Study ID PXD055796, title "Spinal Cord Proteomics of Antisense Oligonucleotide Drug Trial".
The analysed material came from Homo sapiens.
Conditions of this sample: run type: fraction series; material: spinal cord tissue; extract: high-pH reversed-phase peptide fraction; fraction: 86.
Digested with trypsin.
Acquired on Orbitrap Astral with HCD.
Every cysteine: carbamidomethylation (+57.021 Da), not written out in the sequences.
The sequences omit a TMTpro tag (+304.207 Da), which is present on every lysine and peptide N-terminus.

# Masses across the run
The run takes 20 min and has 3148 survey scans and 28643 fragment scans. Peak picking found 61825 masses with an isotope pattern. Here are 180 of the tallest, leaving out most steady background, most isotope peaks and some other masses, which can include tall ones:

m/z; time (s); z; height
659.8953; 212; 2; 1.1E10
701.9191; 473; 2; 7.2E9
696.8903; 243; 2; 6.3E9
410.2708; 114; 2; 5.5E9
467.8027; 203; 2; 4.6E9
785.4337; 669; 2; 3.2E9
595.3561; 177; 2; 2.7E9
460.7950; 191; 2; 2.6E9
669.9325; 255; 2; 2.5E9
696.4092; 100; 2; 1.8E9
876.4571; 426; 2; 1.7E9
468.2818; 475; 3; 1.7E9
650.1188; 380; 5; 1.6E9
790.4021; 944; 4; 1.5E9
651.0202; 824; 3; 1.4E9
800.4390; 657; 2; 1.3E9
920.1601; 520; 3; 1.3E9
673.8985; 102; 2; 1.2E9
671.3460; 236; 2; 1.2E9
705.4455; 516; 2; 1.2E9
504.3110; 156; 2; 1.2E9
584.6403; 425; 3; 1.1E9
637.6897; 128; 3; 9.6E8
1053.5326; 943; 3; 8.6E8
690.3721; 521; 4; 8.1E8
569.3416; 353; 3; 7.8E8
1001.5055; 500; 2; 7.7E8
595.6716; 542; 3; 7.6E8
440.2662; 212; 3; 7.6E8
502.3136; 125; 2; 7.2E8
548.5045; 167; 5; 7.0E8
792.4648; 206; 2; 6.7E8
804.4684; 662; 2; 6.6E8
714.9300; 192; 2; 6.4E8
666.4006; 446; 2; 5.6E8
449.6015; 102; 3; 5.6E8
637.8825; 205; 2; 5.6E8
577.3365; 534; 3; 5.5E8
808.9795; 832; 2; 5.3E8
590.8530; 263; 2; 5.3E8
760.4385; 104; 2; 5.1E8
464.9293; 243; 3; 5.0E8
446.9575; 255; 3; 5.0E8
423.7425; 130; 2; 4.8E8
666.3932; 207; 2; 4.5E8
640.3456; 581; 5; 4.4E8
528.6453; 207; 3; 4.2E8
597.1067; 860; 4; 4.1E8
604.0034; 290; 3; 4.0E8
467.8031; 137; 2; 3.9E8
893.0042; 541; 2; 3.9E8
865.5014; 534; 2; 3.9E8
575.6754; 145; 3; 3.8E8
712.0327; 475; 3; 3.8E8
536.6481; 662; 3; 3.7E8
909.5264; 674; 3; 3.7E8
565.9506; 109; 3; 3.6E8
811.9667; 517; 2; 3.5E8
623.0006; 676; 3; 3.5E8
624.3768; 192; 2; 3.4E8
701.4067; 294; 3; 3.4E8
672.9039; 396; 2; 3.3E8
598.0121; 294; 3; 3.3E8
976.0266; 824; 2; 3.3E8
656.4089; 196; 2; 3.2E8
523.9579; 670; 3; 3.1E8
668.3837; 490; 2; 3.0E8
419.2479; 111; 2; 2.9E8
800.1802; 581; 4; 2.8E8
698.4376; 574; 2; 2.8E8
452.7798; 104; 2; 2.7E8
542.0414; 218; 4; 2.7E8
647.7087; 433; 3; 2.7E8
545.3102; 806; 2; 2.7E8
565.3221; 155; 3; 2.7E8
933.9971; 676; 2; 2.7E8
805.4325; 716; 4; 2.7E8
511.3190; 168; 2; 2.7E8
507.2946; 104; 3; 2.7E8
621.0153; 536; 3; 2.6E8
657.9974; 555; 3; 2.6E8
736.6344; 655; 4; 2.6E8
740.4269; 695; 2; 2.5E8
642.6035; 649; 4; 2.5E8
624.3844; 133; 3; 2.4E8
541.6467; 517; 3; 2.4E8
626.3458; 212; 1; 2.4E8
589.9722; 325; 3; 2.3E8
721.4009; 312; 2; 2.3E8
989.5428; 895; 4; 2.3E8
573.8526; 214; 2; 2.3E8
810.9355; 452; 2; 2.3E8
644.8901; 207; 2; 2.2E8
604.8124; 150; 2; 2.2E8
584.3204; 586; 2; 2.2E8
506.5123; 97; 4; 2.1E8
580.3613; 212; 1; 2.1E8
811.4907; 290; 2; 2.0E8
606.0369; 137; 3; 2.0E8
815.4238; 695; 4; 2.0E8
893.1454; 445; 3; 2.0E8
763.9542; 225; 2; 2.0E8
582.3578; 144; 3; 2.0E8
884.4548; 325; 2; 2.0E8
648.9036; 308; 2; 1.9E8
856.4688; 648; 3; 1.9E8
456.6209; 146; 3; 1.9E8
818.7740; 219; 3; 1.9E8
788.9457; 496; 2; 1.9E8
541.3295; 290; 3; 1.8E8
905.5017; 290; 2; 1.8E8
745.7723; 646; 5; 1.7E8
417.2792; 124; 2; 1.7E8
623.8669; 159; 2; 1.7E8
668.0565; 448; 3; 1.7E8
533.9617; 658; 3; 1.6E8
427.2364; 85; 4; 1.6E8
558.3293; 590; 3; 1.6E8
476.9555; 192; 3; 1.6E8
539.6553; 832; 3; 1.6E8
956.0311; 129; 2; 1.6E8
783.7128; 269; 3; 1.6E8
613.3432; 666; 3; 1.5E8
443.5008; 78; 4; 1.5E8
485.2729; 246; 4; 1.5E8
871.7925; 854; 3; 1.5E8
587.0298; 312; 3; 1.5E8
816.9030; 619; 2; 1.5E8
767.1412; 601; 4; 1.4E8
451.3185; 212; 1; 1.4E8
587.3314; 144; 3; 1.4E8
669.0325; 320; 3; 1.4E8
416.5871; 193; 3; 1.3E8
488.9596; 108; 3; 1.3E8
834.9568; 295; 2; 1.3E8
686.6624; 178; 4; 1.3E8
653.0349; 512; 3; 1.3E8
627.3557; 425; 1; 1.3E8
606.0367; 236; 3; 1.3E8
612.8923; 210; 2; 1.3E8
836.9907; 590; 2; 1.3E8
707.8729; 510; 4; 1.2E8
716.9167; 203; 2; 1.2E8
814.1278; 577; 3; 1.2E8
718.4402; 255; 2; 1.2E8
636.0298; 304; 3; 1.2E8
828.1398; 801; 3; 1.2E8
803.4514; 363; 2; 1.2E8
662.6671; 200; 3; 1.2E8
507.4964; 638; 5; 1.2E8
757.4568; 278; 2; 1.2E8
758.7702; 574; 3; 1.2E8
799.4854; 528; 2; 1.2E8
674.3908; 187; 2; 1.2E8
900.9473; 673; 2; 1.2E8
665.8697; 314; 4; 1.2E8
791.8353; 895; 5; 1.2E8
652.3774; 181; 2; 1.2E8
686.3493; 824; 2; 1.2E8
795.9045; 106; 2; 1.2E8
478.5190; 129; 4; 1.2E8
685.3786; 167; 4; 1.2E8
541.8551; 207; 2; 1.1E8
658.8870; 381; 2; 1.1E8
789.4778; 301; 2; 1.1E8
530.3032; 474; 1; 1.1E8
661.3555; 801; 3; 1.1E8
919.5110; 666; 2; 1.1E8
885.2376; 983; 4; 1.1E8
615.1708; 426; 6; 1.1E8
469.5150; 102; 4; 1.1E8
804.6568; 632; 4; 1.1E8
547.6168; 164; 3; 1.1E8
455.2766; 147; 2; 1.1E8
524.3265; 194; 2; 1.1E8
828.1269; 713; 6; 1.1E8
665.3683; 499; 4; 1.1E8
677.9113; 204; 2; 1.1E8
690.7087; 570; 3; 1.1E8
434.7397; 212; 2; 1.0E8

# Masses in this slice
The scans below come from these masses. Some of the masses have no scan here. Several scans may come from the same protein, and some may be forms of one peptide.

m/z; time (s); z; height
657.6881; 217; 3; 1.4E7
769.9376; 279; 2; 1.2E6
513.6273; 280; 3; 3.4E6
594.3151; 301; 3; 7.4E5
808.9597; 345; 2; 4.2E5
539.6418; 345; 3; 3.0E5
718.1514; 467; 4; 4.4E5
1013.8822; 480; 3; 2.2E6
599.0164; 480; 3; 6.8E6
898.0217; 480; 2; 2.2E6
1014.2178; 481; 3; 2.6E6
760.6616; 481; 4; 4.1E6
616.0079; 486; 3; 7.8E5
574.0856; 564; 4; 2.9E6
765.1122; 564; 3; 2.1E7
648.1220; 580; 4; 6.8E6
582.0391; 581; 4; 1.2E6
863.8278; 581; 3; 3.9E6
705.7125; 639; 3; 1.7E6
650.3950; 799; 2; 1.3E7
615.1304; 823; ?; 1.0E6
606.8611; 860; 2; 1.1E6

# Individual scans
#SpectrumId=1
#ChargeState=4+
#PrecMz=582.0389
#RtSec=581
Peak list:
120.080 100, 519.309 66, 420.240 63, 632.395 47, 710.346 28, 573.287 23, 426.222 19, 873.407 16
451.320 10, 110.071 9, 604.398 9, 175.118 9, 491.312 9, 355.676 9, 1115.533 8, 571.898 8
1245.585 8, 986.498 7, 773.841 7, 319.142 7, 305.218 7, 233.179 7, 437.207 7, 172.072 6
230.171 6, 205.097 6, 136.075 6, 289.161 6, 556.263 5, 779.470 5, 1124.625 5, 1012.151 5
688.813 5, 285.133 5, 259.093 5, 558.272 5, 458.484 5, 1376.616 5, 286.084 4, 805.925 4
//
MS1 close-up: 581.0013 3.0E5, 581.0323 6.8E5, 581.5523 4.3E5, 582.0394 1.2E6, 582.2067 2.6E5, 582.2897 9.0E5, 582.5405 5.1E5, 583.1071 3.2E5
Proposed peptides: {"DVLFGNMEEIYHFHNR": "high, 99%"}
Marked peaks: 110.071 = Imm-H; 120.080 = Imm-F; 136.075 = Imm-Y; 172.072 = int GN; 175.118 = y1; 205.097 = int FG; 259.093 = int EE; 285.133 = int HF; 289.161 = y2; 319.142 = int FGN; 355.676 = y5++; 420.240 = b1; 426.222 = y3; 437.207 = y6++; 491.312 = a2; 519.309 = b2; 556.263 = y4-NH3; 558.272 = y8++; 573.287 = y4; 604.398 = a3; 632.395 = b3; 710.346 = y5; 773.841 = y12++; 779.470 = b4; 873.407 = y6; 986.498 = y7; 1115.533 = y8

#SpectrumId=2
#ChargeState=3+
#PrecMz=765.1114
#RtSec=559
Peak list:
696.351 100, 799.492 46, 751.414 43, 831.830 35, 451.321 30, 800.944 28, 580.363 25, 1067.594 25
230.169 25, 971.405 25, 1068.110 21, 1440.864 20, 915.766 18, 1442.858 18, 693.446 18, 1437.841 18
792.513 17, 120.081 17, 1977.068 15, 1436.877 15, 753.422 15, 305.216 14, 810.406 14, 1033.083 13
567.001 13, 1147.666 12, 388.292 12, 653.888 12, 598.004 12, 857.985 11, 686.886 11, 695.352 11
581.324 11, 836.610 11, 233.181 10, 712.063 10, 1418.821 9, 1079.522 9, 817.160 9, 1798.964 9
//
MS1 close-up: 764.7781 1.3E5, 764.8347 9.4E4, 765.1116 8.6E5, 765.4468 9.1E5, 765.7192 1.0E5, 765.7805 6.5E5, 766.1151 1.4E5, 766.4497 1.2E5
Proposed peptides: {"FEDPKFEVIEK": "high, 99%"}
Marked peaks: 120.081 = Imm-F; 305.216 = intact tag; 451.321 = y1; 580.363 = y2; 581.324 = b2; 686.886 = b6++; 693.446 = y3; 696.351 = b3; 751.414 = b7++; 792.513 = y4; 799.492 = y8++; 800.944 = b8++

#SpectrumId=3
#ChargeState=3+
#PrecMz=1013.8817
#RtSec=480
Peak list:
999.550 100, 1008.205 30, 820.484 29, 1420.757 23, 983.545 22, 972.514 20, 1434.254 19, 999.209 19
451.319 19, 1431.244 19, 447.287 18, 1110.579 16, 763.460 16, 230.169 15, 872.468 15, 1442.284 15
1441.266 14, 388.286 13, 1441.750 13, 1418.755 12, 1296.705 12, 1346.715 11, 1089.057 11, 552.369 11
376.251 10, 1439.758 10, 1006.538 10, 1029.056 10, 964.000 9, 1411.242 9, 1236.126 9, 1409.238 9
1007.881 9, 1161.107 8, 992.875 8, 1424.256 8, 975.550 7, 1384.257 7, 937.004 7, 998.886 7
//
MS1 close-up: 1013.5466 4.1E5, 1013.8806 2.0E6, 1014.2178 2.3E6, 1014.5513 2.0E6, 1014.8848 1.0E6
Proposed peptides: {"AAPR[+0.9840]TFLRPSPEDEAIYGPNTK": "very low, 20%", "AAPRTFLR[+0.9840]PSPEDEAIYGPNTK": "very low, 15%"}
Positional isomers that this scan does not fully resolve.
Marked peaks, taking the likeliest candidate: 376.251 = b1; 447.287 = b2; 451.319 = y1; 552.369 = y2; 763.460 = y4; 820.484 = y5; 872.468 = b13++; 964.000 = b15-NH3++; 972.514 = b15++; 983.545 = y6; 1007.881 = parent-H2O+++; 1008.205 = parent-NH3+++; 1029.056 = b16++; 1110.579 = b17++; 1161.107 = y18-H2O++; 1236.126 = b20-NH3++; 1296.705 = y9

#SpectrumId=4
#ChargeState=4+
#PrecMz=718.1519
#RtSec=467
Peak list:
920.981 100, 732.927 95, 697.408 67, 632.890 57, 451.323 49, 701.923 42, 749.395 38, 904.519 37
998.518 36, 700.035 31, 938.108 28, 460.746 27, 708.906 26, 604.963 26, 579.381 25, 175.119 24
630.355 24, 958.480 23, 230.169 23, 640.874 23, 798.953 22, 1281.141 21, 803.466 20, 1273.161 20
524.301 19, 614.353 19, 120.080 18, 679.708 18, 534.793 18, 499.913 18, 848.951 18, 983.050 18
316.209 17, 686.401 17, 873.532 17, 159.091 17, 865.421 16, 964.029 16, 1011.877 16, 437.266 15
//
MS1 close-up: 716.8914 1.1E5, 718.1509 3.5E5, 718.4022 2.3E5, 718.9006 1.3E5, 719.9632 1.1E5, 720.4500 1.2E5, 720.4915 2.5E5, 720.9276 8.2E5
Proposed peptides: {"KVEALDEACTDLLSHQK": "fairly high, 90%"}
Marked peaks: 451.323 = y1; 579.381 = y2; 614.353 = y8-H2O++; 632.890 = b6++; 697.408 = b7++; 732.927 = b8++; 803.466 = y4; 920.981 = b11++

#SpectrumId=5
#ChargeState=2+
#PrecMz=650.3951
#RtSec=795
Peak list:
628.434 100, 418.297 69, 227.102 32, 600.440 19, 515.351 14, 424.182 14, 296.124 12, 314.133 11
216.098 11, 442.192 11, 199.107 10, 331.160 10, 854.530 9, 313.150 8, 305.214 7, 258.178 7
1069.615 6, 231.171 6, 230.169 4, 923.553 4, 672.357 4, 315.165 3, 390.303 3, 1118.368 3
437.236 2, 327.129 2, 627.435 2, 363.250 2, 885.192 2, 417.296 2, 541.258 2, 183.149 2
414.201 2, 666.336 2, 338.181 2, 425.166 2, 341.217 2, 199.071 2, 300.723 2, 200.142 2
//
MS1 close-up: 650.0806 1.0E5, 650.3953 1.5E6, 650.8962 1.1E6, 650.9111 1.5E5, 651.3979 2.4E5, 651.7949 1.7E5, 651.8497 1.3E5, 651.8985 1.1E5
Proposed peptides: {"LPIPESQVI": "fairly high, 95%"}
Marked peaks: 199.107 = int PE-CO; 216.098 = int SQ; 227.102 = int PE; 231.171 = y2; 296.124 = int PES-H2O; 305.214 = intact tag; 314.133 = int PES; 315.165 = int SQV; 341.217 = y3-H2O; 390.303 = a1; 418.297 = b1; 437.236 = int PIPE; 442.192 = int PESQ; 515.351 = b2; 541.258 = int PESQV; 600.440 = a3; 628.434 = b3; 672.357 = y6; 854.530 = b5; 923.553 = b6-H2O; 1069.615 = b7

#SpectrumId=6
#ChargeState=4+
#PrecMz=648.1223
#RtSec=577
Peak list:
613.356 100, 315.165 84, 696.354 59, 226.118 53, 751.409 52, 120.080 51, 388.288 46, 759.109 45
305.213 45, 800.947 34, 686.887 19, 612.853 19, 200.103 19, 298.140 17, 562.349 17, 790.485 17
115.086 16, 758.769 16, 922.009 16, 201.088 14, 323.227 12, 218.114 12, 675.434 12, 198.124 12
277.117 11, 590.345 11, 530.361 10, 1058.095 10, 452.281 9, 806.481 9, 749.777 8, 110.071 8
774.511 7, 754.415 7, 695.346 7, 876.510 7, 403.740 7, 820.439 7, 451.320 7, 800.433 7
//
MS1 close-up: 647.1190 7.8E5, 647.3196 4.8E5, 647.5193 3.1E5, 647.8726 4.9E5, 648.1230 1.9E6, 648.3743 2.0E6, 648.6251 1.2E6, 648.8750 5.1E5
Relative to scan 2, this peptide measures about 296.15 Da heavier. Recurring here: scan 2's b3, b6++, b7++ and b8++. Shifted by that mass: that scan's y2 to 876.510 (y5 here).
Proposed peptides: {"FEDPKFEVIEKPQA": "high, 99%"}
Marked peaks: 120.080 = Imm-F; 198.124 = int PQ-CO; 200.103 = y2-H2O; 201.088 = y2-NH3; 218.114 = y2; 226.118 = int PQ; 277.117 = int FE; 298.140 = y3-NH3; 305.213 = intact tag; 315.165 = y3; 452.281 = b1; 530.361 = int PK; 562.349 = int EK; 613.356 = b5++; 675.434 = int IEK; 686.887 = b6++; 696.354 = b3; 751.409 = b7++; 759.109 = b11+++; 800.947 = b8++; 876.510 = y5; 922.009 = b10++

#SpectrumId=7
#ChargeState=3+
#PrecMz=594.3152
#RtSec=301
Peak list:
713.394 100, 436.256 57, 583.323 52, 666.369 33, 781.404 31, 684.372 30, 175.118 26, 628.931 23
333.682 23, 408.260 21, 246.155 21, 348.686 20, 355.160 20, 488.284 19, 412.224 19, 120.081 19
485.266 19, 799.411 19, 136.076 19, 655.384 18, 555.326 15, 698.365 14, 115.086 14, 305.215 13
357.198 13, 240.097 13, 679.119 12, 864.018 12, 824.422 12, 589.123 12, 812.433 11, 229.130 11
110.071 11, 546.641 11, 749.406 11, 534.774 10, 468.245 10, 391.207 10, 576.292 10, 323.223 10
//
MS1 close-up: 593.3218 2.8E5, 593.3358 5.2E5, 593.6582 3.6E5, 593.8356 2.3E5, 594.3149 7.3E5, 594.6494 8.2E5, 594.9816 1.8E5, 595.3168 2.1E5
Proposed peptides: {"MFTQQQPQELAR": "high, 99%"}
Marked peaks: 120.081 = Imm-F; 175.118 = y1; 229.130 = y2-NH3; 246.155 = y2; 305.215 = intact tag; 348.686 = y6-NH3++; 355.160 = int PQE; 357.198 = y6++; 408.260 = a1; 412.224 = y7-H2O++; 436.256 = b1; 468.245 = int PQEL; 485.266 = y8++; 488.284 = y4; 555.326 = a2; 583.323 = b2; 666.369 = b3-H2O; 684.372 = b3; 713.394 = y6; 812.433 = b4; 824.422 = y7-NH3

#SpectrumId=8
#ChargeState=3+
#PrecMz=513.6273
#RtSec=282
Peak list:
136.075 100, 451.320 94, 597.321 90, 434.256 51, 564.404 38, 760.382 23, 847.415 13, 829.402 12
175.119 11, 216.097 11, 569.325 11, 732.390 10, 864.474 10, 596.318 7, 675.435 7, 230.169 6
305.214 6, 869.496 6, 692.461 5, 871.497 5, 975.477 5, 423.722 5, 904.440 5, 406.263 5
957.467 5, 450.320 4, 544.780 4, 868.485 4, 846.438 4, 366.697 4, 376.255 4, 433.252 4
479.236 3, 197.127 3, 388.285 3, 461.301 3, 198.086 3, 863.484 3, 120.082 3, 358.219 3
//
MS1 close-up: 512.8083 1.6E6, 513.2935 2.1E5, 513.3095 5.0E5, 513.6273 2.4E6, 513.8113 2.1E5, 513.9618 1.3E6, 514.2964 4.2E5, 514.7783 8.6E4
Proposed peptides: {"EYYSQLK": "high, 99%"}
Marked peaks: 136.075 = Imm-Y; 198.086 = int SQ-H2O; 216.097 = int SQ; 305.214 = intact tag; 406.263 = a1; 434.256 = b1; 451.320 = y1; 564.404 = y2; 569.325 = a2; 597.321 = b2; 675.435 = y3-NH3; 692.461 = y3; 732.390 = a3; 760.382 = b3; 829.402 = b4-H2O; 847.415 = b4; 957.467 = b5-H2O; 975.477 = b5

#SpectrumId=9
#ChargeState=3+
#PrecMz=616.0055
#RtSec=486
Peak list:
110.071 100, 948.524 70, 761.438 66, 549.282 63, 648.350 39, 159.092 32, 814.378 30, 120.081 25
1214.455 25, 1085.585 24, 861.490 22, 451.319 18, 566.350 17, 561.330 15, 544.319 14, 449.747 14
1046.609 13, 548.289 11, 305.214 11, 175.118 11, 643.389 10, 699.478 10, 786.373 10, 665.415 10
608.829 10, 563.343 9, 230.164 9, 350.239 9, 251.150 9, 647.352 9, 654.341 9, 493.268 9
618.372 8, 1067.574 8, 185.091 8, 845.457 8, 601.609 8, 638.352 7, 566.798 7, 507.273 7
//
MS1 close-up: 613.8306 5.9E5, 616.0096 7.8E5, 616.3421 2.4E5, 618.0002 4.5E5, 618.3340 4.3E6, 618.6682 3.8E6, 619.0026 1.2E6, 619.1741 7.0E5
Proposed peptides: {"EDVLHSFAVQQLR": "high, 99%"}
Marked peaks: 110.071 = Imm-H; 120.081 = Imm-F; 175.118 = y1; 251.150 = int LH; 305.214 = intact tag; 449.747 = b5++; 493.268 = b6++; 544.319 = y4; 549.282 = b2; 566.798 = b7++; 643.389 = y5; 648.350 = b3; 761.438 = b4; 861.490 = y7; 948.524 = y8; 1067.574 = y9-H2O; 1085.585 = y9

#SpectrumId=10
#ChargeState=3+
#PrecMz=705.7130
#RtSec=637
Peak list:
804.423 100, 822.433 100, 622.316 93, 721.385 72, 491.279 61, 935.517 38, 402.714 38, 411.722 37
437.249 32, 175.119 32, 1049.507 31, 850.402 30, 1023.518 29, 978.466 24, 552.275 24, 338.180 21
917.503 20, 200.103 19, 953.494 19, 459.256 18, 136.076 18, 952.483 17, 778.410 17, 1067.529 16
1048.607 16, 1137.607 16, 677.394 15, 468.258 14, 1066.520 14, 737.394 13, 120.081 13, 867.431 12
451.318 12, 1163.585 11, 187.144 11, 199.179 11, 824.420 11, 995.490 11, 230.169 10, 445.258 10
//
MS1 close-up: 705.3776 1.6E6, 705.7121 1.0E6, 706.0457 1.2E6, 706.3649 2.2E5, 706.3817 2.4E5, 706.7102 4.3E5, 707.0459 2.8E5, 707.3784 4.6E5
Proposed peptides: {"GEMVTILAQ[+0.9840]SRADVYR via the M+1 peak": "fairly high, 90%"}
Marked peaks: 136.076 = Imm-Y; 175.119 = y1; 338.180 = y2; 437.249 = y3; 491.279 = b2; 552.275 = y4; 622.316 = b3; 721.385 = b4; 804.423 = b5-H2O; 822.433 = b5; 917.503 = b6-H2O; 935.517 = b6; 978.466 = y8-NH3; 995.490 = y8; 1048.607 = b7; 1049.507 = y9-NH3; 1066.520 = y9; 1067.529 = y9 iso1

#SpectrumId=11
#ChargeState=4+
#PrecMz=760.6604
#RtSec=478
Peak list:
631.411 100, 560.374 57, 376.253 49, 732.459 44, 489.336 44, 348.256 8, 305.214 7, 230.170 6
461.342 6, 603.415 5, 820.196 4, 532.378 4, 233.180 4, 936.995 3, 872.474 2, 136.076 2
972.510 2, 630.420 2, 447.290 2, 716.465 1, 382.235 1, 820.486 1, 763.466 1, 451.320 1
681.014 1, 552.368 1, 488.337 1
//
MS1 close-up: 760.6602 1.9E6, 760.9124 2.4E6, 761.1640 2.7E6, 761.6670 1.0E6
Proposed peptides: {"AAPRTFLR[+0.9840]PSPEDEAIYGPNTK": "very low, 15%", "AAPR[+0.9840]TFLRPSPEDEAIYGPNTK": "very low, 15%"}
Positional isomers that this scan does not fully resolve.
Marked peaks, taking the likeliest candidate: 136.076 = Imm-Y; 305.214 = intact tag; 348.256 = a1; 376.253 = b1; 382.235 = y4++; 447.290 = b2; 451.320 = y1; 552.368 = y2; 763.466 = y4; 820.486 = y5; 872.474 = b13++; 936.995 = b14++; 972.510 = b15++

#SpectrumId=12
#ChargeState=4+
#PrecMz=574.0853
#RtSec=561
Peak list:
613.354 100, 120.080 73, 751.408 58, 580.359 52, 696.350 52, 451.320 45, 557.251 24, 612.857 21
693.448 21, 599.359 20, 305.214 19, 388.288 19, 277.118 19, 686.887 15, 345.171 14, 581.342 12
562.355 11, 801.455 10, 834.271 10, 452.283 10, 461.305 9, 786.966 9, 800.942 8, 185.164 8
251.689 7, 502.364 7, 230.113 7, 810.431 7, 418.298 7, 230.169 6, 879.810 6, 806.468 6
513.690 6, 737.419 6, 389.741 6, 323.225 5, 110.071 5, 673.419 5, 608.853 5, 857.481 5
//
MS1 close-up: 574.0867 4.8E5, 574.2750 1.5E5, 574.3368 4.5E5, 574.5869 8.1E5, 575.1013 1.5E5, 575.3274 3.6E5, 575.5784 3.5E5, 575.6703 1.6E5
The same neutral mass as scan 2, at another charge and at about the same time. Recurring here: scan 2's b3, b6++, b7++, b8++, y1, y2 and y3.
Proposed peptides: {"FEDPKFEVIEK": "high, 99%"}
Marked peaks: 120.080 = Imm-F; 277.118 = int FE; 305.214 = intact tag; 451.320 = y1; 452.283 = b1; 562.355 = y2-H2O; 580.359 = y2; 613.354 = b5++; 686.887 = b6++; 693.448 = y3; 696.350 = b3; 751.408 = b7++; 800.942 = b8++; 806.468 = int PKFE; 857.481 = b9++

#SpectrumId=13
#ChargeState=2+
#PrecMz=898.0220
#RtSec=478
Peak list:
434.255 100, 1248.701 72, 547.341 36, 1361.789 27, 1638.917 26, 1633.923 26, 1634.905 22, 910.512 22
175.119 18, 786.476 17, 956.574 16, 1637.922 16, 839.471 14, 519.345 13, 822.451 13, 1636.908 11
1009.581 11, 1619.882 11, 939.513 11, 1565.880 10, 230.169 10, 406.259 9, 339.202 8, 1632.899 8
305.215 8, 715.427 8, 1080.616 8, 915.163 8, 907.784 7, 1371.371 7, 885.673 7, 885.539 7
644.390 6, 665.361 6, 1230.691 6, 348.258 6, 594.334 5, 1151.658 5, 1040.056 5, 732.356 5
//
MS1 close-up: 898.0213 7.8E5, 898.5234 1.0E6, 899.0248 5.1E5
Proposed peptides: {"ELPAAVAPAGPASLAR": "high, 99%"}
Marked peaks: 175.119 = y1; 305.215 = intact tag; 339.202 = int PAAV; 406.259 = a1; 434.255 = b1; 519.345 = a2; 547.341 = b2; 644.390 = b3; 715.427 = b4; 786.476 = b5; 822.451 = y9-NH3; 839.471 = y9; 885.539 = b6; 910.512 = y10; 956.574 = b7; 1009.581 = y11; 1080.616 = y12; 1151.658 = y13; 1230.691 = y14-H2O; 1248.701 = y14; 1361.789 = y15

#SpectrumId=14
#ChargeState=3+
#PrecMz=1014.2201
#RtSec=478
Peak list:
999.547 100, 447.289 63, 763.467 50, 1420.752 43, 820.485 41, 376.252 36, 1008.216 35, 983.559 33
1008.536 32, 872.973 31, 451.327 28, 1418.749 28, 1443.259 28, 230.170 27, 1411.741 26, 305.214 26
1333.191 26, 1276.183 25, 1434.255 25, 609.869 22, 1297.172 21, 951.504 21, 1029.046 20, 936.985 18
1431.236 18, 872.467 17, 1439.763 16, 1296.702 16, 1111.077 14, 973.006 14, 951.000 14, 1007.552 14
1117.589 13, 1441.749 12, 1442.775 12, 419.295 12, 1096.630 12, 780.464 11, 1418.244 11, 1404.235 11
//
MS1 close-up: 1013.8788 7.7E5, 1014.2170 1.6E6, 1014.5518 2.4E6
Proposed peptides: {"AAPRTFLRPSPEDEAIYGPNTK via the M+2 peak": "fairly high, 90%"}
Marked peaks: 305.214 = intact tag; 376.252 = b1; 419.295 = a2; 447.289 = b2; 451.327 = y1; 763.467 = y4; 820.485 = y5; 983.559 = y6; 1007.552 = parent-H2O+++; 1096.630 = y7; 1111.077 = y17-NH3++; 1296.702 = y9; 1411.741 = y10

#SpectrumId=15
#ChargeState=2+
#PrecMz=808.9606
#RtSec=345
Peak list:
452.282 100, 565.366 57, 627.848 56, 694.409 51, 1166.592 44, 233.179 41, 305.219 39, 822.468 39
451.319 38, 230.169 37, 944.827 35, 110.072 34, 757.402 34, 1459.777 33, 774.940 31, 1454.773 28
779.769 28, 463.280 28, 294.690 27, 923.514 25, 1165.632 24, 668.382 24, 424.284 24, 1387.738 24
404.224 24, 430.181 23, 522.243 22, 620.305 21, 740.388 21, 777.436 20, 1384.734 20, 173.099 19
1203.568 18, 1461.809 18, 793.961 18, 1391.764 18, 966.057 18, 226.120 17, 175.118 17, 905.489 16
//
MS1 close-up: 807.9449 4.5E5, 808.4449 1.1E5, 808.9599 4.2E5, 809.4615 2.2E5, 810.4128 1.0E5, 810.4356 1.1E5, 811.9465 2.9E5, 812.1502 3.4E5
Proposed peptides: {"FLETGAENK": "high, 99%"}
Marked peaks: 424.284 = a1; 451.319 = y1; 452.282 = b1; 565.366 = b2; 694.409 = b3; 822.468 = y5; 923.514 = b6; 1165.632 = y8; 1166.592 = b8

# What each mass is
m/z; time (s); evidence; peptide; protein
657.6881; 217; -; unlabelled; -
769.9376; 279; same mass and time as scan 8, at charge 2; EYYSQLK; ALDH9A1
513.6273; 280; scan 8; EYYSQLK; ALDH9A1
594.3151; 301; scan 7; MFTQQQPQELAR; KCTD12
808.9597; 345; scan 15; FLETGAENK; MCF2L
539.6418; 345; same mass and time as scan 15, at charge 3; FLETGAENK; MCF2L
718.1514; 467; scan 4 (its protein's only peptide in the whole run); KVEALDEACTDLLSHQK; PHKA1 (rests on one peptide)
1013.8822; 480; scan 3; AAPR[+0.9840]TFLRPSPEDEAIYGPNTK (only a guess); TJP2, if the peptide is right
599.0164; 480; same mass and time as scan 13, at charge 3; ELPAAVAPAGPASLAR; PGLS
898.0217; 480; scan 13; ELPAAVAPAGPASLAR; PGLS
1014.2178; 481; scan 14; AAPRTFLRPSPEDEAIYGPNTK via the M+2 peak; TJP2
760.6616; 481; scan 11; AAPRTFLR[+0.9840]PSPEDEAIYGPNTK (only a guess); TJP2, if the peptide is right
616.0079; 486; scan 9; EDVLHSFAVQQLR; TJP2
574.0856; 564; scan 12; FEDPKFEVIEK; ATP5PF
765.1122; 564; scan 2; FEDPKFEVIEK; ATP5PF
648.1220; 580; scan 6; FEDPKFEVIEKPQA; ATP5PF
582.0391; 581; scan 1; DVLFGNMEEIYHFHNR; MCF2L
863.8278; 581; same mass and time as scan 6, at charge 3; FEDPKFEVIEKPQA; ATP5PF
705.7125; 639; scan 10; GEMVTILAQ[+0.9840]SRADVYR via the M+1 peak; TJP2
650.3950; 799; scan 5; LPIPESQVI; PGLS
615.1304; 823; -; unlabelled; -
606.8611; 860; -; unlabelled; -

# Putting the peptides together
- Scans 1 and 15: 2 peptides of Guanine nucleotide exchange factor DBS (MCF2L, O15068). These scans cover residues 502-510 and 679-694 of its 1137 residues.
- Scans 2, 6 and 12: 2 peptides of ATP synthase peripheral stalk subunit F6, mitochondrial (ATP5PF, P18859). These scans cover residues 95-108 of its 108 residues.
- Scans 5 and 13: 2 peptides of 6-phosphogluconolactonase (PGLS, O95336). These scans cover residues 57-72 and 103-111 of its 258 residues.
- Scans 9, 10 and 14: 3 peptides of Tight junction protein 2 (TJP2, Q9UDY2). These scans cover residues 94-106, 490-511 and 581-596 of its 1190 residues. Scans 3 and 11 may belong here too.